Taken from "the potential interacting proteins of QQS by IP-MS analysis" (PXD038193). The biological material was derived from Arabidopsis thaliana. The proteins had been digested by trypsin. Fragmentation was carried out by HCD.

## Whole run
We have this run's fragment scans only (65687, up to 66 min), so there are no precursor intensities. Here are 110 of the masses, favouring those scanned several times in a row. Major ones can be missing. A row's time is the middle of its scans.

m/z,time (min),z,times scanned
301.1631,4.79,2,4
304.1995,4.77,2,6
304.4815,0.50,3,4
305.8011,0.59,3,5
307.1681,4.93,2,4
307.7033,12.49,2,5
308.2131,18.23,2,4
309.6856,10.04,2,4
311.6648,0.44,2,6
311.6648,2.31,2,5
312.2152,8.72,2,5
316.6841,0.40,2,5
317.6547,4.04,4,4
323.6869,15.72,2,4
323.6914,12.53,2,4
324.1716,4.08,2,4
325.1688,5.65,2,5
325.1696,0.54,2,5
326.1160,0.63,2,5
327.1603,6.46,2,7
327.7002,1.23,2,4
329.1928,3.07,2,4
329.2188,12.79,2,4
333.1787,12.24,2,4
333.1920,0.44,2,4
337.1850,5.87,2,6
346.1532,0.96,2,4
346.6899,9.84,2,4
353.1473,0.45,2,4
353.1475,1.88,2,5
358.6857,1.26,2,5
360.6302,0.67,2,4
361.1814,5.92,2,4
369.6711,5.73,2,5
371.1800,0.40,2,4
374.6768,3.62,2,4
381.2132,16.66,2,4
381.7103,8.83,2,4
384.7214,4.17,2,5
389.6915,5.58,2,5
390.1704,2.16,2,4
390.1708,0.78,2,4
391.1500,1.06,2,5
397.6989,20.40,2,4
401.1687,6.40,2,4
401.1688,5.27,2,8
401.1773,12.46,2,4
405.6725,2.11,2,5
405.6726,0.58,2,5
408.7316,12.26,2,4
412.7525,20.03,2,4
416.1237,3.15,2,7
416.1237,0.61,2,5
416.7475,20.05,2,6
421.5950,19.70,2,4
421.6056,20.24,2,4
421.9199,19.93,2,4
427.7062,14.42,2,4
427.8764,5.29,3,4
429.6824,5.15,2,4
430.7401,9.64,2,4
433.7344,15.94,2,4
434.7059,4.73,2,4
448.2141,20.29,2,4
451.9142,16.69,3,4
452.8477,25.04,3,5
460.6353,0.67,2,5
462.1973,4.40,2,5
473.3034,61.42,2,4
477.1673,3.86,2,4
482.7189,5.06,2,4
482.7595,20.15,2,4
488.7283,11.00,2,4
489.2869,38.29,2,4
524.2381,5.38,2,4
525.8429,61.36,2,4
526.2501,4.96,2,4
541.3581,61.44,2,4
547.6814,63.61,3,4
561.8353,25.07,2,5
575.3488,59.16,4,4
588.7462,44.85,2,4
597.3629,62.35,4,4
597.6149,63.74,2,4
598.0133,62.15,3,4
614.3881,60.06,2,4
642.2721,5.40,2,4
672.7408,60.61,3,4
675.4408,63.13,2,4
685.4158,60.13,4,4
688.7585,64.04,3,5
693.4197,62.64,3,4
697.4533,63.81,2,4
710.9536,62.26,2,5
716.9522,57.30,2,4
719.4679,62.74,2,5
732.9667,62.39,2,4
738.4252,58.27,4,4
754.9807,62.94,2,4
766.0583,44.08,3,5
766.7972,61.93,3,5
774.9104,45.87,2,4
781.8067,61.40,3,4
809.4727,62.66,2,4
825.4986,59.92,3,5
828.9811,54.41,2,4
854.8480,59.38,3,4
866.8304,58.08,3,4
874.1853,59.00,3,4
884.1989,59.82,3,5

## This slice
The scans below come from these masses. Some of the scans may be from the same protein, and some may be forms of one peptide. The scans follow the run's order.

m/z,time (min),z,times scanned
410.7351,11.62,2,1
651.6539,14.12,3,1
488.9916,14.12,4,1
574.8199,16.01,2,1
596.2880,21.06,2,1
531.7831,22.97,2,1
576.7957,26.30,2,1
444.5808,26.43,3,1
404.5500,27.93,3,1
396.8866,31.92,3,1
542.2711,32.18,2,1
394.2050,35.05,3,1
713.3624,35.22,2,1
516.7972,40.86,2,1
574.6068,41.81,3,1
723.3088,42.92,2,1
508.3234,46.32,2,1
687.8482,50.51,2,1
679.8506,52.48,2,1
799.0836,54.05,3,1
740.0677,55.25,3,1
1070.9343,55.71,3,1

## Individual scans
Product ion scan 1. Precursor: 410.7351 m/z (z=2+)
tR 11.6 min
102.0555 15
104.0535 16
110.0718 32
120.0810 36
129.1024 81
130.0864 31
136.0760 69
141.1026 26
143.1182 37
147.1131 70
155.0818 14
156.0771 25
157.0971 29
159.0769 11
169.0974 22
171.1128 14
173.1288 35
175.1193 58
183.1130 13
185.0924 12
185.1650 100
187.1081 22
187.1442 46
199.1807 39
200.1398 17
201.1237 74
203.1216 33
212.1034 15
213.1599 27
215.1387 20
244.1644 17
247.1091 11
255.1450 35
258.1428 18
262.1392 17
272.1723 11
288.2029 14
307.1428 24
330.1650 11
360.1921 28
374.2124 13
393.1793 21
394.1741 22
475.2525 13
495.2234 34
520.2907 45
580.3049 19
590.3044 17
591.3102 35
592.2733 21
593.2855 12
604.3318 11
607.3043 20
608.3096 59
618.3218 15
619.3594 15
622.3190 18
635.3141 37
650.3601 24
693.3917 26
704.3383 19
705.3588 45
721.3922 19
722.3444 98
Fragment matches:
147.1131: y1
721.3922: y7
157.0971: b2
130.0864: y1-NH3
187.1081: y2-NH3
258.1428: y3-NH3
129.1024: a2
102.0555: E immonium
120.0810: F immonium
Top candidate: VGFIEAGK (65%) or VTILMDK via the M+1 peak (5%)
The evidence is split between these peptides.
From: hypothetical protein (AT9943_LOCUS20404, A0A7G2FHH2), if the peptide is right

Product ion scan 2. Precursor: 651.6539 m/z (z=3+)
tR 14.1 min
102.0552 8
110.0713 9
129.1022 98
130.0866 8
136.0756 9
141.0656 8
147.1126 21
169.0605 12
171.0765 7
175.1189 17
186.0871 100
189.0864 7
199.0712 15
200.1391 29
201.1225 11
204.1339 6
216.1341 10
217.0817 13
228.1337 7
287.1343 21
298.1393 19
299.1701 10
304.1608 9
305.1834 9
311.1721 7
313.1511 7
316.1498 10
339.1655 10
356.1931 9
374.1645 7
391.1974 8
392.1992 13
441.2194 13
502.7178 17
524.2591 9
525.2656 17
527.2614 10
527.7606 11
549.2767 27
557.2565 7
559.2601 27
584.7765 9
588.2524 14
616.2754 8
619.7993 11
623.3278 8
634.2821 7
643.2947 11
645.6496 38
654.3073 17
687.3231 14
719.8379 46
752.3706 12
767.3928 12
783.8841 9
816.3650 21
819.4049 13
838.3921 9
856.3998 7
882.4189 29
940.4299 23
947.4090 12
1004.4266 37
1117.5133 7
Fragment matches:
147.1126: y1
305.1834: y3
525.2656: y5
654.3073: y6
767.3928: y7
882.4189: y8
549.2767: y10²⁺
719.8379: y13²⁺
783.8841: y14²⁺
819.4049: y15²⁺
217.0817: b2
316.1498: b3
856.3998: b8
129.1022: y1-H2O
130.0866: y1-NH3
199.0712: b2-H2O
298.1393: b3-H2O
838.3921: b8-H2O
527.2614: b10-H2O²⁺
527.7606: b10-NH3²⁺
584.7765: b11-H2O²⁺
102.0552: a1
189.0864: a2
645.6496: precursor-H2O³⁺
557.2565: int. PEDSK
136.0756: Y immonium
Top candidate: ESVAKPEDSKDIEGYGTK (99%)
From: Flavonol synthase/flavanone 3-hydroxylase (FLS1, Q96330)

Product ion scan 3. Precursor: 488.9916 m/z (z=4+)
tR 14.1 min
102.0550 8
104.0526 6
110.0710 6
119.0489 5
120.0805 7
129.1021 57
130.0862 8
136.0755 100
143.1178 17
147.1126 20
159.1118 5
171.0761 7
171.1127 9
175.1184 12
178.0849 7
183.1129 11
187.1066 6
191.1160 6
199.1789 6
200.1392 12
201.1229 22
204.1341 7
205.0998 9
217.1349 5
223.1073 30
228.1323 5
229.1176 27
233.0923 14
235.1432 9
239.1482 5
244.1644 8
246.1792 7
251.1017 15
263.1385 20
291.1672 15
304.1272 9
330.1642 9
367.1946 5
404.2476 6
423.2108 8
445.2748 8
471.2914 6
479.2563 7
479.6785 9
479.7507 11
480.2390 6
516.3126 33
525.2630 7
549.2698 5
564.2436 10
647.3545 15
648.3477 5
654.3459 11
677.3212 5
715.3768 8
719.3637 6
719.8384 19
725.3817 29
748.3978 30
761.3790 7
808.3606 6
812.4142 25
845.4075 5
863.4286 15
Same neutral mass as scan 2, at another charge and at about the same time. Recurring here: that scan's y1, y5, y10²⁺ and y13²⁺.
Fragment matches:
147.1126: y1
525.2630: y5
263.1385: y5²⁺
549.2698: y10²⁺
719.8384: y13²⁺
129.1021: y1-H2O
130.0862: y1-NH3
102.0550: a1
136.0755: Y immonium
Top candidate: ESVAKPEDSKDIEGYGTK (60%)
From: Flavonol synthase/flavanone 3-hydroxylase (FLS1, Q96330), if the peptide is right
Likely interfering peptide: LDTMAAQVK (2+), giving b2 229.1176, y2 246.1792, b3 330.1642, y4 445.2748, y5 516.3126, y6 647.3545, y7 748.3978, y8 863.4286

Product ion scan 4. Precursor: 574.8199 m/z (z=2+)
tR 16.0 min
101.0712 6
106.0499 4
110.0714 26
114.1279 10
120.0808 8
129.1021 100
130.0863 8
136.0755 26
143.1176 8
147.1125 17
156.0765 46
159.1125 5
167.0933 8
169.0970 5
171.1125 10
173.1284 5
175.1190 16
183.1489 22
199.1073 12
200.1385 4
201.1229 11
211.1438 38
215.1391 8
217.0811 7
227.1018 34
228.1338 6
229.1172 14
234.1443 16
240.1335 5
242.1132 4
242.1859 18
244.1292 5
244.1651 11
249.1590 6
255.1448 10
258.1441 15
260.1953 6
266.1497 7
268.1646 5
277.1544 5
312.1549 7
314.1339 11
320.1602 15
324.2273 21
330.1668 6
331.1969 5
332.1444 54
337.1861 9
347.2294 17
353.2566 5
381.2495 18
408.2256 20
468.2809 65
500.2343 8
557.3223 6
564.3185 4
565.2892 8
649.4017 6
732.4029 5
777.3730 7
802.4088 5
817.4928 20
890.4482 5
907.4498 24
Fragment matches: -
Top candidate: unidentified

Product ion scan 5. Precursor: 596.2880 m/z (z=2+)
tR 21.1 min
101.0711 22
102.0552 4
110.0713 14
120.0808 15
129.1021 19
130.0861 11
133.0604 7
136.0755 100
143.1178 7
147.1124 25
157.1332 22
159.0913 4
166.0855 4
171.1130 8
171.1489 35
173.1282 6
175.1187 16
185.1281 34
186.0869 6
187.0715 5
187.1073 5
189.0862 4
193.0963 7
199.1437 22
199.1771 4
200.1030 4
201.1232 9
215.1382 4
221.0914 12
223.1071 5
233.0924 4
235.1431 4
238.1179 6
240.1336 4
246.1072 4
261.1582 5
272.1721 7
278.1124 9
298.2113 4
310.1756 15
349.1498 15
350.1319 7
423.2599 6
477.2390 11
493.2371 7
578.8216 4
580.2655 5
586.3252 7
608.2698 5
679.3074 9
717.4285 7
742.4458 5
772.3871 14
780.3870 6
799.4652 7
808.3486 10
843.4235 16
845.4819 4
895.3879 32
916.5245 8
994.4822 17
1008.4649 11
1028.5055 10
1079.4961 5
Fragment matches:
147.1124: y1
310.1756: y2
423.2599: y3
586.3252: y4
772.3871: y6
843.4235: y7
1028.5055: y9
221.0914: b2
349.1498: b3
129.1021: y1-H2O
130.0861: y1-NH3
477.2390: y8-H2O²⁺
193.0963: a2
350.1319: int. GEY
101.0711: Q immonium
102.0552: E immonium
136.0755: Y immonium
Top candidate: YGQAGEYLYK (99%)
From: Jacalin-related lectin 35 (JAL35, O04309)

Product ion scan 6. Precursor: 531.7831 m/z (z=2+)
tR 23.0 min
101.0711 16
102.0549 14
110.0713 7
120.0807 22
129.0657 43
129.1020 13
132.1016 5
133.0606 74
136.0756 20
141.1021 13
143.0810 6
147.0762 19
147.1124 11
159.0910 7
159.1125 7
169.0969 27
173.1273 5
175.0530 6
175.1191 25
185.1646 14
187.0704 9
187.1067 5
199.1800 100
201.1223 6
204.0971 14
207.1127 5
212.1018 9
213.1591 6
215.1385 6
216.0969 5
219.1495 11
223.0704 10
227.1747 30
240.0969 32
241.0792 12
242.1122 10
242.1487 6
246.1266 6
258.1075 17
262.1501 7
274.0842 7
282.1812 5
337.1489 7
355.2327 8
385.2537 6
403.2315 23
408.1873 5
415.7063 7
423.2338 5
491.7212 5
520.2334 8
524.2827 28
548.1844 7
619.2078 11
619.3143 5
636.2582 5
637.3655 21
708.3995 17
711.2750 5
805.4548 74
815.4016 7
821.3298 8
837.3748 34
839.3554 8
Fragment matches:
175.1191: y1
423.2338: y3
524.2827: y4
637.3655: y5
708.3995: y6
805.4548: y7
403.2315: y7²⁺
258.1075: b2
240.0969: b2-H2O
241.0792: b2-NH3
337.1489: b3-H2O
408.1873: b4-H2O
102.0549: a1
282.1812: int. PAI
101.0711: Q immonium
120.0807: F immonium
Top candidate: EQPAITTFR (99%)
From: Flavonol synthase/flavanone 3-hydroxylase (FLS1, Q96330)

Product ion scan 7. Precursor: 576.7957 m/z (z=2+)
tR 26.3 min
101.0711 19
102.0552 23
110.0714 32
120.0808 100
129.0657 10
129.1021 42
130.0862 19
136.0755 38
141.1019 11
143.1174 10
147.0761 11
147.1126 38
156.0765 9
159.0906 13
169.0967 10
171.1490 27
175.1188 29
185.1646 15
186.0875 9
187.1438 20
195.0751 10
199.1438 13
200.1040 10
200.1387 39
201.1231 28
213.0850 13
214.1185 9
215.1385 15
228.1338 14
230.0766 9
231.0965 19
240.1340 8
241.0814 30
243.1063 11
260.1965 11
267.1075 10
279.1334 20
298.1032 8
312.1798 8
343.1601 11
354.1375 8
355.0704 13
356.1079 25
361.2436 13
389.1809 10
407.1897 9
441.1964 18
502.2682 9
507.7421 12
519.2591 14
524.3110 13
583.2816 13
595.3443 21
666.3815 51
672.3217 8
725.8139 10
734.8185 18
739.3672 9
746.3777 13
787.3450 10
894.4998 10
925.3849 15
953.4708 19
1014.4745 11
Fragment matches:
147.1126: y1
260.1965: y2
361.2436: y3
524.3110: y4
595.3443: y5
666.3815: y6
894.4998: y8
129.1021: y1-H2O
130.0862: y1-NH3
241.0814: b2-H2O
356.1079: b3-H2O
102.0552: a1
231.0965: a2
407.1897: int. AAYT
136.0755: Y immonium
Top candidate: EEDIAAYTIK (99%)
From: Isoflavone reductase homolog P3 (At1g75280, P52577)

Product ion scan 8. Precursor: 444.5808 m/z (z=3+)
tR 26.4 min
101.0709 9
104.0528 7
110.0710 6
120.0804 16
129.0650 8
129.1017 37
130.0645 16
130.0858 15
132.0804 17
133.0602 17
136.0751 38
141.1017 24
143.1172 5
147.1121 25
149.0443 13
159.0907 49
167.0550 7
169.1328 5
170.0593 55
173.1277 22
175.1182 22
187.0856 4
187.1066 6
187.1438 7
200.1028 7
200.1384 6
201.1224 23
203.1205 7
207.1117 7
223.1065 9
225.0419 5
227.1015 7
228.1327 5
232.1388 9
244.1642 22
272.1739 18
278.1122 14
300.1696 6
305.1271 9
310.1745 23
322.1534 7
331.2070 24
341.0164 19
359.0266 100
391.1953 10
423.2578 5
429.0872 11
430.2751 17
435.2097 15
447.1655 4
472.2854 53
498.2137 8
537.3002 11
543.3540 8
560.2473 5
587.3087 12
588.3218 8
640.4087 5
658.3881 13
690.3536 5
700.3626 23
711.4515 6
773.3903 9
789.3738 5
Fragment matches:
175.1182: y1
232.1388: y2
331.2070: y3
430.2751: y4
543.3540: y5
658.3881: y6
789.3738: b7
136.0751: Y immonium
Top candidate: YKPEVGDIVVGR (90%)
From: Exosome complex component RRP4 homolog (RRP4, Q9ZVT7)

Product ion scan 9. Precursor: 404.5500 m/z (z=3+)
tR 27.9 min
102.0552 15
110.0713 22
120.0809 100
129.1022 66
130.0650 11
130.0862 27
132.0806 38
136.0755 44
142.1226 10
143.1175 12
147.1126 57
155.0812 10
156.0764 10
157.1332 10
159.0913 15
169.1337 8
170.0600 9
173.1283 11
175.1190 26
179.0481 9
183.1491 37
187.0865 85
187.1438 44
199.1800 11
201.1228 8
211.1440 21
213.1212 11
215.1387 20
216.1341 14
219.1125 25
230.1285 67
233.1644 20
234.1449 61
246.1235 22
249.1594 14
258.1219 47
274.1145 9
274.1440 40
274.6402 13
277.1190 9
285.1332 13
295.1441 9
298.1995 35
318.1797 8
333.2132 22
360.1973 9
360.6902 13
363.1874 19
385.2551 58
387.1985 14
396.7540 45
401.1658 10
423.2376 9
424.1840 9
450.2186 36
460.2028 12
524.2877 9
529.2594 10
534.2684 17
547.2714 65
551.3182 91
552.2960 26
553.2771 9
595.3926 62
Fragment matches:
147.1126: y1
363.1874: y3
450.2186: y4
547.2714: y5
423.2376: b3
129.1022: y1-H2O
130.0862: y1-NH3
529.2594: y5-H2O
534.2684: b4-H2O
401.1658: int. PSSE
424.1840: int. FFE
102.0552: E immonium
120.0809: F immonium
Top candidate: KFFELPSSEK (95%)
From: Flavonol synthase/flavanone 3-hydroxylase (FLS1, Q96330)

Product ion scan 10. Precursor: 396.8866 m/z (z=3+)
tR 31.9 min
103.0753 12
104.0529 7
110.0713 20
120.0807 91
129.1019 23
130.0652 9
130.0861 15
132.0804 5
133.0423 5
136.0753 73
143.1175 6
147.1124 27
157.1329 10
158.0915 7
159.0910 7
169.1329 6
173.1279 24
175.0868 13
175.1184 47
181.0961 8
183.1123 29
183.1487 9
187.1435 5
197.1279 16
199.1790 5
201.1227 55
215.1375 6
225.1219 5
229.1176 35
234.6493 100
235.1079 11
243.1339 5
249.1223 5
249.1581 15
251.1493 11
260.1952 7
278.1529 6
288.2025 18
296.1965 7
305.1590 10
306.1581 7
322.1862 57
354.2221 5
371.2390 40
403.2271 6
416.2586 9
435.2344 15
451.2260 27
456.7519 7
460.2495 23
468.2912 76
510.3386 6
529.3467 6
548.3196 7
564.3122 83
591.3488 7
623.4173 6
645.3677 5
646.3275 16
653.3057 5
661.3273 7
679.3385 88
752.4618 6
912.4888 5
Fragment matches:
147.1124: y1
260.1952: y2
187.1435: y3²⁺
510.3386: y4
623.4173: y5
752.4618: y6
912.4888: y7
456.7519: y7²⁺
129.1019: y1-H2O
130.0861: y1-NH3
249.1581: a2
110.0713: H immonium
133.0423: C(cam) immonium
136.0753: Y immonium
Top candidate: LYC[Carbamidomethyl]EIHLLK (90%)
From: Serine/threonine-protein kinase WNK1 (WNK1, Q9CAV6) (or a close relative)

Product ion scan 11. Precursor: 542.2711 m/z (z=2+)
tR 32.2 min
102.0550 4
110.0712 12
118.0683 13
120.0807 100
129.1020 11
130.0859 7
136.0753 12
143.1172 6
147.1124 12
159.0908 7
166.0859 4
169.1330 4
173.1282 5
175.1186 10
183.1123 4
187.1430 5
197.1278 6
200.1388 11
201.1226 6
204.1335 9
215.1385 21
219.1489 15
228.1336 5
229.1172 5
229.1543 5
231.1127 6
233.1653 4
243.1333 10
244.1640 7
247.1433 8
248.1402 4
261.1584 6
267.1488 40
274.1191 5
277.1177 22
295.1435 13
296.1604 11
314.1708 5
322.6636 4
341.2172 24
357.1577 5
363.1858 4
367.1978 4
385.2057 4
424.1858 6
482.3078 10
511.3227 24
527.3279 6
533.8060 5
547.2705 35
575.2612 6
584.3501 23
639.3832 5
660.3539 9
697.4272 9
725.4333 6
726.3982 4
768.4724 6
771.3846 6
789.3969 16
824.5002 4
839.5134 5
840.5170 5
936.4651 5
Compared with scan 9, the neutral mass is about 128.10 Da lighter. Recurring here: scan 9's y1, y3 and y5. Moved by the same mass: scan 9's b3 to 295.1435 (b2 here).
Fragment matches:
147.1124: y1
363.1858: y3
547.2705: y5
660.3539: y6
789.3969: y7
936.4651: y8
295.1435: b2
424.1858: b3
129.1020: y1-H2O
130.0859: y1-NH3
771.3846: y7-H2O
267.1488: a2
385.2057: int. LPSS
102.0550: E immonium
120.0807: F immonium
Top candidate: FFELPSSEK (99%)
From: Flavonol synthase/flavanone 3-hydroxylase (FLS1, Q96330)

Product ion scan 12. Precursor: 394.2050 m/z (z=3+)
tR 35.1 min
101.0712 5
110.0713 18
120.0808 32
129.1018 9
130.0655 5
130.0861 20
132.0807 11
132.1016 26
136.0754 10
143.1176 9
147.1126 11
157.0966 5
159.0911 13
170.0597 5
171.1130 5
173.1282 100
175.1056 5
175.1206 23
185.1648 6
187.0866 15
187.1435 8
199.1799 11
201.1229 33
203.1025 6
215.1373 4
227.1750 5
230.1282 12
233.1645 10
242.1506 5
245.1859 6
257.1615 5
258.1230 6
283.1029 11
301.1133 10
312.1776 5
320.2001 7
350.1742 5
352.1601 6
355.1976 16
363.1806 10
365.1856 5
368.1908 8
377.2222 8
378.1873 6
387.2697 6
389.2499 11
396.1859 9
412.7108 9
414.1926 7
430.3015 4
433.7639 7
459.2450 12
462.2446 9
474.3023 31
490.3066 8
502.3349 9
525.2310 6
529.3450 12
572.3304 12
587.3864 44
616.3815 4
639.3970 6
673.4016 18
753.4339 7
Fragment matches:
175.1206: y1
312.1776: y2
459.2450: y3
230.1282: y3²⁺
572.3304: y4
355.1976: y5²⁺
412.7108: y6²⁺
462.2446: y7²⁺
258.1230: b2
352.1601: int. VDH
110.0713: H immonium
120.0808: F immonium
159.0911: W immonium
Top candidate: AWVDHLFHR (99%)
From: Flavonol synthase/flavanone 3-hydroxylase (FLS1, Q96330) (or a close relative)
Likely interfering peptide: TTLLNHILTR (3+), giving b2 203.1025, y3 389.2499, y4 502.3349, y5 639.3970, y6 753.4339

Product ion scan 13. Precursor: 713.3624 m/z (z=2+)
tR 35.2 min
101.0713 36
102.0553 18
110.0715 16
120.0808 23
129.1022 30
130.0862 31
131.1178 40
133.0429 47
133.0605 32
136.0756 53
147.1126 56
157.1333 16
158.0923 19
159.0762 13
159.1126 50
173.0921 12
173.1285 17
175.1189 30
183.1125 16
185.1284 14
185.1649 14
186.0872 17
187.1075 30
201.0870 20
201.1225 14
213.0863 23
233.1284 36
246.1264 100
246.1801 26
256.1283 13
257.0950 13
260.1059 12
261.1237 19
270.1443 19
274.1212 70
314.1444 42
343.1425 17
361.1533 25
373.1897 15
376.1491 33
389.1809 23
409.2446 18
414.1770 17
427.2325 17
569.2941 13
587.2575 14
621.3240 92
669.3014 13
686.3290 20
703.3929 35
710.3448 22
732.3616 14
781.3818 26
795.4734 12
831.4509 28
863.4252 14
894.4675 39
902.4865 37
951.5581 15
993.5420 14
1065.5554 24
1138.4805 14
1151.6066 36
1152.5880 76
Fragment matches:
175.1189: y1
710.3448: y6
781.3818: y7
894.4675: y8
993.5420: y9
1151.6066: y11
274.1212: b2
361.1533: b3
158.0923: y1-NH3
343.1425: b3-H2O
414.1770: b4-H2O
133.0429: a1
246.1264: a2
102.0553: E immonium
136.0756: Y immonium
Top candidate: C[Carbamidomethyl]ISAVIAGSEYVR via the M+1 peak (99%)
From: Protein NAP1 (NAP1, Q5S2C4)

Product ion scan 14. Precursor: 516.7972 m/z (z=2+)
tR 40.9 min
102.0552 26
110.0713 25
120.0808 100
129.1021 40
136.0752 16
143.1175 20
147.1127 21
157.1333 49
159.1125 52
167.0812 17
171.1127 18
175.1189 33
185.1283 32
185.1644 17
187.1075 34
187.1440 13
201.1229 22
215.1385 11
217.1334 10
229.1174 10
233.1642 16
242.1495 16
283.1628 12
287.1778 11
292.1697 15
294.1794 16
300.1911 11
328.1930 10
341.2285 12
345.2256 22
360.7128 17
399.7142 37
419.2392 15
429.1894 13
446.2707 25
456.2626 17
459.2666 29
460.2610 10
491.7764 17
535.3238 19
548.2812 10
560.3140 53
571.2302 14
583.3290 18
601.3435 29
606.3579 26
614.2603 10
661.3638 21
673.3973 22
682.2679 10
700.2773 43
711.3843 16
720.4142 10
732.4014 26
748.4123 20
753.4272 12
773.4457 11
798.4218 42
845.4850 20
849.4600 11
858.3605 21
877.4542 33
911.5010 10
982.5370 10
Fragment matches:
175.1189: y1
419.2392: y3
548.2812: y4
661.3638: y5
732.4014: y6
845.4850: y7
187.1075: b2
300.1911: b3
159.1125: a2
102.0552: E immonium
120.0808: F immonium
Top candidate: SVLAIEPFR via the M+1 peak (99%)
From: Phenylalanine ammonia-lyase 3 (PAL3, P45725)

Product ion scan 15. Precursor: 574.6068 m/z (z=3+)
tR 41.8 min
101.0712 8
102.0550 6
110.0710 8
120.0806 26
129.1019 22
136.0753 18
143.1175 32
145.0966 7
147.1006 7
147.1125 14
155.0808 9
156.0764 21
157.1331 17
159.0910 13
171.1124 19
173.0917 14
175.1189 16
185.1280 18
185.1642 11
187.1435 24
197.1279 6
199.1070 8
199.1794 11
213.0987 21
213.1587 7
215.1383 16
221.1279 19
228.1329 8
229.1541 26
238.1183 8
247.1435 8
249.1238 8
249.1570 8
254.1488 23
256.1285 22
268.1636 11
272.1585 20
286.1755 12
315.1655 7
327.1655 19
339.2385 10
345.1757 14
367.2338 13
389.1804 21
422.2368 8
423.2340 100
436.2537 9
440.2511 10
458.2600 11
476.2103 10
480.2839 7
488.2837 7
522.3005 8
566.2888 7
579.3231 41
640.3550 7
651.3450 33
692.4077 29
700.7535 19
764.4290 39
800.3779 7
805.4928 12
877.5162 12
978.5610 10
Fragment matches:
175.1189: y1
640.3550: y5
800.3779: y6
185.1280: b2
157.1331: a2
101.0712: Q immonium
110.0710: H immonium
120.0806: F immonium
Top candidate: LAVDDFNFC[Carbamidomethyl]QSIHR (90%)
From: Ent-kaur-16-ene synthase, chloroplastic (GA2, Q9SAK2)
Likely interfering peptide: GLTLLYNNLK (2+), giving y1 147.1125, b2 171.1124, b3 272.1585, y4 488.2837, y5 651.3450, y6 764.4290, y7 877.5162, y8 978.5610

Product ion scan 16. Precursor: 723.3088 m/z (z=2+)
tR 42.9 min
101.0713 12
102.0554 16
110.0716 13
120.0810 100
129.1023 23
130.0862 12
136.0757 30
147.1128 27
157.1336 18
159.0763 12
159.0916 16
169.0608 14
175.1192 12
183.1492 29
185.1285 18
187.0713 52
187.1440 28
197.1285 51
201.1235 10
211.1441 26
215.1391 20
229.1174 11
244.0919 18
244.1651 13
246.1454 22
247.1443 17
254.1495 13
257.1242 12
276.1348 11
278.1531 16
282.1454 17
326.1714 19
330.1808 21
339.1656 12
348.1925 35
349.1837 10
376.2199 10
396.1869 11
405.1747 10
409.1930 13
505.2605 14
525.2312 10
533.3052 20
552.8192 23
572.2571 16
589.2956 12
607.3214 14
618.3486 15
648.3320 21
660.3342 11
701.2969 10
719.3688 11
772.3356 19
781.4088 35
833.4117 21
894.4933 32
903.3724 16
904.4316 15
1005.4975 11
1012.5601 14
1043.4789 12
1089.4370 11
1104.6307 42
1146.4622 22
Fragment matches:
147.1128: y1
278.1531: y2
409.1930: y3
572.2571: y4
701.2969: y5
772.3356: y6
903.3724: y7
1089.4370: y9
1146.4622: y10
187.0713: b2
129.1023: y1-H2O
130.0862: y1-NH3
169.0608: b2-H2O
282.1454: b3-H2O
339.1656: b4-H2O
396.1869: b5-H2O
525.2312: b6-H2O
102.0554: a1
159.0763: a2
244.0919: int. GGE
136.0757: Y immonium
Top candidate: EGLGGEMAEYMMK (99%)
From: Flavonol synthase/flavanone 3-hydroxylase (FLS1, Q96330)

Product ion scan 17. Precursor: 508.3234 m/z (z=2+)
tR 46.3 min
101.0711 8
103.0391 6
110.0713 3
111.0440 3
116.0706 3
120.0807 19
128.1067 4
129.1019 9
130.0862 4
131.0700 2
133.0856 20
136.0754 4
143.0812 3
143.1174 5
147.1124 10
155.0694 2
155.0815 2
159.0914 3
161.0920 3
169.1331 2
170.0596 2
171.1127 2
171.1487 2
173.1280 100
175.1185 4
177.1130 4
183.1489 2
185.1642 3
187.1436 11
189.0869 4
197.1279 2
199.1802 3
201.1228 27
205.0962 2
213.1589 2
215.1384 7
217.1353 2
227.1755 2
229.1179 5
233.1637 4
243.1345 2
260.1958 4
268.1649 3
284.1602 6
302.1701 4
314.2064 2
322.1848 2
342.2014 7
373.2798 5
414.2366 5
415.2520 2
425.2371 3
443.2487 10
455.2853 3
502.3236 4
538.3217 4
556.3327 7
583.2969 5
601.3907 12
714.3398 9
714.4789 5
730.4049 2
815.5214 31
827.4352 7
Fragment matches:
147.1124: y1
260.1958: y2
373.2798: y3
502.3236: y4
601.3907: y5
714.4789: y6
815.5214: y7
201.1228: b2
302.1701: b3
415.2520: b4
129.1019: y1-H2O
130.0862: y1-NH3
284.1602: b3-H2O
173.1280: a2
185.1642: int. IV-CO
187.1436: int. TI-CO
197.1279: int. TI-H2O
199.1802: int. LI-CO
213.1589: int. IV
215.1384: int. TI
227.1755: int. LI
229.1179: int. VE
243.1345: int. EL
314.2064: int. VTI
342.2014: int. IVE
443.2487: int. TIVE
455.2853: int. IVEL
Top candidate: TVTIVELIK (99%)
From: T4O12.22 (Q9LQR7)

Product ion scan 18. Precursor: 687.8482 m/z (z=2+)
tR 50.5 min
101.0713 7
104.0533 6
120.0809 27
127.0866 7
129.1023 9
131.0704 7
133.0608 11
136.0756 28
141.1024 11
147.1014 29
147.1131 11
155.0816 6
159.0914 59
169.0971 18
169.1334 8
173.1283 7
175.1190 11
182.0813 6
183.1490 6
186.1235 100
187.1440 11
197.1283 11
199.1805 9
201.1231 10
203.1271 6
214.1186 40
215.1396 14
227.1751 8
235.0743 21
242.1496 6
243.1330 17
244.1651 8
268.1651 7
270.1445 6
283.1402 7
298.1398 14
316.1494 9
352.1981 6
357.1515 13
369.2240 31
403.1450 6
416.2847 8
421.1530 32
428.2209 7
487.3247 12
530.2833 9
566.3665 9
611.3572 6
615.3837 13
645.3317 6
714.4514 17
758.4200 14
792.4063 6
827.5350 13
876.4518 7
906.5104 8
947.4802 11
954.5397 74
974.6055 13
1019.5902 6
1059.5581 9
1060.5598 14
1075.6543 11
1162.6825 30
Fragment matches:
175.1190: y1
369.2240: y3
758.4200: y6
954.5397: y8
235.0743: b2
421.1530: b3
352.1981: y3-NH3
403.1450: b3-H2O
104.0533: M immonium
120.0809: F immonium
159.0914: W immonium
Top candidate: M[Oxidation]SWPVFLEPPR (99%)
From: Flavonol synthase/flavanone 3-hydroxylase (FLS1, Q96330)
Likely interfering peptide: NVSTFLVQAGLVK (2+), giving y1 147.1131, b2 214.1186, y4 416.2847, y5 487.3247, y6 615.3837, y7 714.4514, y8 827.5350, y9 974.6055, y10 1075.6543, y11 1162.6825

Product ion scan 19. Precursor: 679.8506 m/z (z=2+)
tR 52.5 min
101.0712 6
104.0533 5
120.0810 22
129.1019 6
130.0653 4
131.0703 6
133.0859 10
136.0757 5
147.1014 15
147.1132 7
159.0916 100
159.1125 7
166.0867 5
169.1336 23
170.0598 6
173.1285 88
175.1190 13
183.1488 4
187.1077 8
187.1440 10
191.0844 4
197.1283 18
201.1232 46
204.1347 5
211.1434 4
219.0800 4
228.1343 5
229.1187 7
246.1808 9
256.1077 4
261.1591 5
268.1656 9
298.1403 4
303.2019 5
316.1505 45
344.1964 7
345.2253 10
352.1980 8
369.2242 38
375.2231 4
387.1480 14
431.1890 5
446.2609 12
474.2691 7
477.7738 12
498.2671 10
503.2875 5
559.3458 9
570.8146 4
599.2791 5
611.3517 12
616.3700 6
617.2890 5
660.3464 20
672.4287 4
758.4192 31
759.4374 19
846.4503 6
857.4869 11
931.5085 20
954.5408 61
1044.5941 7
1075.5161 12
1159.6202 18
Relative to scan 18, the neutral mass is about 16.00 Da lighter. Recurring here: scan 18's y1, y3, y6 and y8. Moved by the same mass: that scan's b2 to 219.0800.
Fragment matches:
175.1190: y1
369.2242: y3
498.2671: y4
611.3517: y5
758.4192: y6
857.4869: y7
954.5408: y8
477.7738: y8²⁺
570.8146: y9²⁺
219.0800: b2
352.1980: y3-NH3
387.1480: b3-H2O
191.0844: a2
344.1964: int. PVF
104.0533: M immonium
120.0810: F immonium
159.0916: W immonium
Top candidate: MSWPVFLEPPR (99%)
From: Flavonol synthase/flavanone 3-hydroxylase (FLS1, Q96330)

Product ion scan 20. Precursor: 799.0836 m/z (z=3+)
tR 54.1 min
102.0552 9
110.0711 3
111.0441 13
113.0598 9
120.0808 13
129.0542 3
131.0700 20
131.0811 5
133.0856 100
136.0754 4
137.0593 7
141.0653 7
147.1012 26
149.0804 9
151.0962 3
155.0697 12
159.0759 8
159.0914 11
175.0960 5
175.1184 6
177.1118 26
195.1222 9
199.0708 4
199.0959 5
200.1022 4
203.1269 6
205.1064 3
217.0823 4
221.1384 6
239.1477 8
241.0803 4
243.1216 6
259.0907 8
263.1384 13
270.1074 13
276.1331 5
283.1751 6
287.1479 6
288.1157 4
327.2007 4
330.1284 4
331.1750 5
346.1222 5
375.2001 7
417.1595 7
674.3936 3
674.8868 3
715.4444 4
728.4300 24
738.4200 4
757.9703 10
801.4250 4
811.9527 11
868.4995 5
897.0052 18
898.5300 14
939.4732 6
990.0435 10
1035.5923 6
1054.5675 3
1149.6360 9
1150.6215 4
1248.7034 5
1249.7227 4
Fragment matches:
175.1184: y1
728.4300: y6
898.5300: y8
1035.5923: y9
1149.6360: y10
1248.7034: y11
674.3936: y12²⁺
738.4200: y13²⁺
811.9527: y14²⁺
868.4995: y15²⁺
897.0052: y16²⁺
990.0435: y17²⁺
1054.5675: y18²⁺
159.0759: b2
288.1157: b3
417.1595: b4
141.0653: b2-H2O
270.1074: b3-H2O
131.0811: a2
327.2007: int. QVV
346.1222: int. SEE
375.2001: int. FQV
102.0552: E immonium
110.0711: H immonium
120.0808: F immonium
159.0914: W immonium
Top candidate: ASEEWGLFQVVNHGIPTELIR (98%)
From: Flavonol synthase/flavanone 3-hydroxylase (FLS1, Q96330) (or a close relative)

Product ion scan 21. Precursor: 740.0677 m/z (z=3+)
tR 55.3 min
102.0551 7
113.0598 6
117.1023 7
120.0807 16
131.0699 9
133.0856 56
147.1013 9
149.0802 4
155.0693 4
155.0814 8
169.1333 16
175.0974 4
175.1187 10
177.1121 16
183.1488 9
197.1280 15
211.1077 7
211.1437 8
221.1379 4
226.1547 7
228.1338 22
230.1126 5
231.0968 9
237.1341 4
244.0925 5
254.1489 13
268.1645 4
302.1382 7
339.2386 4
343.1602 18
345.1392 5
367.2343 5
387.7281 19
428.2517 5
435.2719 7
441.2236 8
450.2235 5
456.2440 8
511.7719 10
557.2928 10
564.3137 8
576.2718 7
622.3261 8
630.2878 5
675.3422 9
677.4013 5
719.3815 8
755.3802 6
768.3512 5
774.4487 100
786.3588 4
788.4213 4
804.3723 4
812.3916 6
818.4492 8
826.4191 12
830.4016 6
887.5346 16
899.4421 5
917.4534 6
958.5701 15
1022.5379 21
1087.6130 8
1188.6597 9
Fragment matches:
175.1187: y1
435.2719: y3
564.3137: y4
677.4013: y5
774.4487: y6
387.7281: y6²⁺
887.5346: y7
958.5701: y8
1087.6130: y9
1188.6597: y10
228.1338: b2
343.1602: b3
456.2440: b4
804.3723: b8
917.4534: b9
211.1077: b2-NH3
786.3588: b8-H2O
899.4421: b9-H2O
428.2517: a4
183.1488: int. IP-CO
211.1437: int. IP
231.0968: int. TE
244.0925: int. QD
102.0551: E immonium
120.0807: F immonium
Top candidate: VQDISSSSLLTEAIPLEFIR (99%)
From: Flavonol synthase/flavanone 3-hydroxylase (FLS1, Q96330)

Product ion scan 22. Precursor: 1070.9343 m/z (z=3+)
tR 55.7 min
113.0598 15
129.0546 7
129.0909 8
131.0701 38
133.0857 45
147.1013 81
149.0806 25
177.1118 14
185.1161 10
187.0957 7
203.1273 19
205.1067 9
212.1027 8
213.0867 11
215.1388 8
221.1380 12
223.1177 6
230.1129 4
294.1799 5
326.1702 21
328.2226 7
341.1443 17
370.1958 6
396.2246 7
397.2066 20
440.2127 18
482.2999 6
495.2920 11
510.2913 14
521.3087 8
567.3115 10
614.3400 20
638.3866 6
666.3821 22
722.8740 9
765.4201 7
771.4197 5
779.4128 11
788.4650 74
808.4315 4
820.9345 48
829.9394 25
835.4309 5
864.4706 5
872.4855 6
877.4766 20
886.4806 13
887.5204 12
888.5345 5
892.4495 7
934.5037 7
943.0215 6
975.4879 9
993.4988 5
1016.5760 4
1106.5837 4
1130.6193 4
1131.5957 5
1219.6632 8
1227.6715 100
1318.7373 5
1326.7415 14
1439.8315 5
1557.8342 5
Fragment matches:
294.1799: y2
521.3087: y4
788.4650: y7
1016.5760: y9
1130.6193: y10
1227.6715: y11
614.3400: y11²⁺
1326.7415: y12
1439.8315: y13
213.0867: b2
326.1702: b3
397.2066: b4
510.2913: b5
567.3115: b6
666.3821: b7
722.8740: b15²⁺
1557.8342: b16
779.4128: b16²⁺
829.9394: b17²⁺
886.4806: b18²⁺
943.0215: b19²⁺
820.9345: b17-H2O²⁺
877.4766: b18-H2O²⁺
482.2999: a5
638.3866: a7
212.1027: int. PN
215.1388: int. IT
328.2226: int. ITL
341.1443: int. PNE
396.2246: int. PGLQ
440.2127: int. VPNE
495.2920: int. PGLQV
Top candidate: PDLALGVPAHTDLSGITLLVPNEVPGLQVFK (99%)
From: Flavonol synthase/flavanone 3-hydroxylase (FLS1, Q96330)

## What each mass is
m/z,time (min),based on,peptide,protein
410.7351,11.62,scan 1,VGFIEAGK (uncertain),"hypothetical protein (A0A7G2FHH2), if the peptide is right"
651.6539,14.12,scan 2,ESVAKPEDSKDIEGYGTK,FLS1
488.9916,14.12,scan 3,ESVAKPEDSKDIEGYGTK (uncertain),"FLS1, if the peptide is right"
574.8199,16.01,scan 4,unknown,-
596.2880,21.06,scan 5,YGQAGEYLYK,JAL35
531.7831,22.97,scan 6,EQPAITTFR,FLS1
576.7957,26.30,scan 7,EEDIAAYTIK,At1g75280
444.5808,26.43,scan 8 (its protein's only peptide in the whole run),YKPEVGDIVVGR,RRP4 (rests on one peptide)
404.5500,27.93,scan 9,KFFELPSSEK,FLS1
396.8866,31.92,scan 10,LYC[Carbamidomethyl]EIHLLK,WNK1 (or a close relative)
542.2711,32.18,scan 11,FFELPSSEK,FLS1
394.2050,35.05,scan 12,AWVDHLFHR,FLS1 (or a close relative)
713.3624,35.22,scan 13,C[Carbamidomethyl]ISAVIAGSEYVR via the M+1 peak,NAP1
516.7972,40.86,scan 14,SVLAIEPFR via the M+1 peak,PAL3
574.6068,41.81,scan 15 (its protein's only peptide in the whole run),LAVDDFNFC[Carbamidomethyl]QSIHR,GA2 (rests on one peptide)
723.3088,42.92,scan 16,EGLGGEMAEYMMK,FLS1
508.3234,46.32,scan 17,TVTIVELIK,T4O12.22 (Q9LQR7)
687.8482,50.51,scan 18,M[Oxidation]SWPVFLEPPR,FLS1
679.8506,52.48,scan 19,MSWPVFLEPPR,FLS1
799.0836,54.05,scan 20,ASEEWGLFQVVNHGIPTELIR,FLS1 (or a close relative)
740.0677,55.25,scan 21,VQDISSSSLLTEAIPLEFIR,FLS1
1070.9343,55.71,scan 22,PDLALGVPAHTDLSGITLLVPNEVPGLQVFK,FLS1

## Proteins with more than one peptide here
- Scans 2, 6, 9, 11, 12, 16, 18, 19, 20, 21 and 22: 10 peptides of Flavonol synthase/flavanone 3-hydroxylase (FLS1, Q96330). These scans cover residues 6-25, 29-37, 63-83, 91-118, 128-136, 190-202, 212-242 and 288-298 of its 336 residues. 2 of the peptides could also come from a close relative. Scan 3 may belong here too.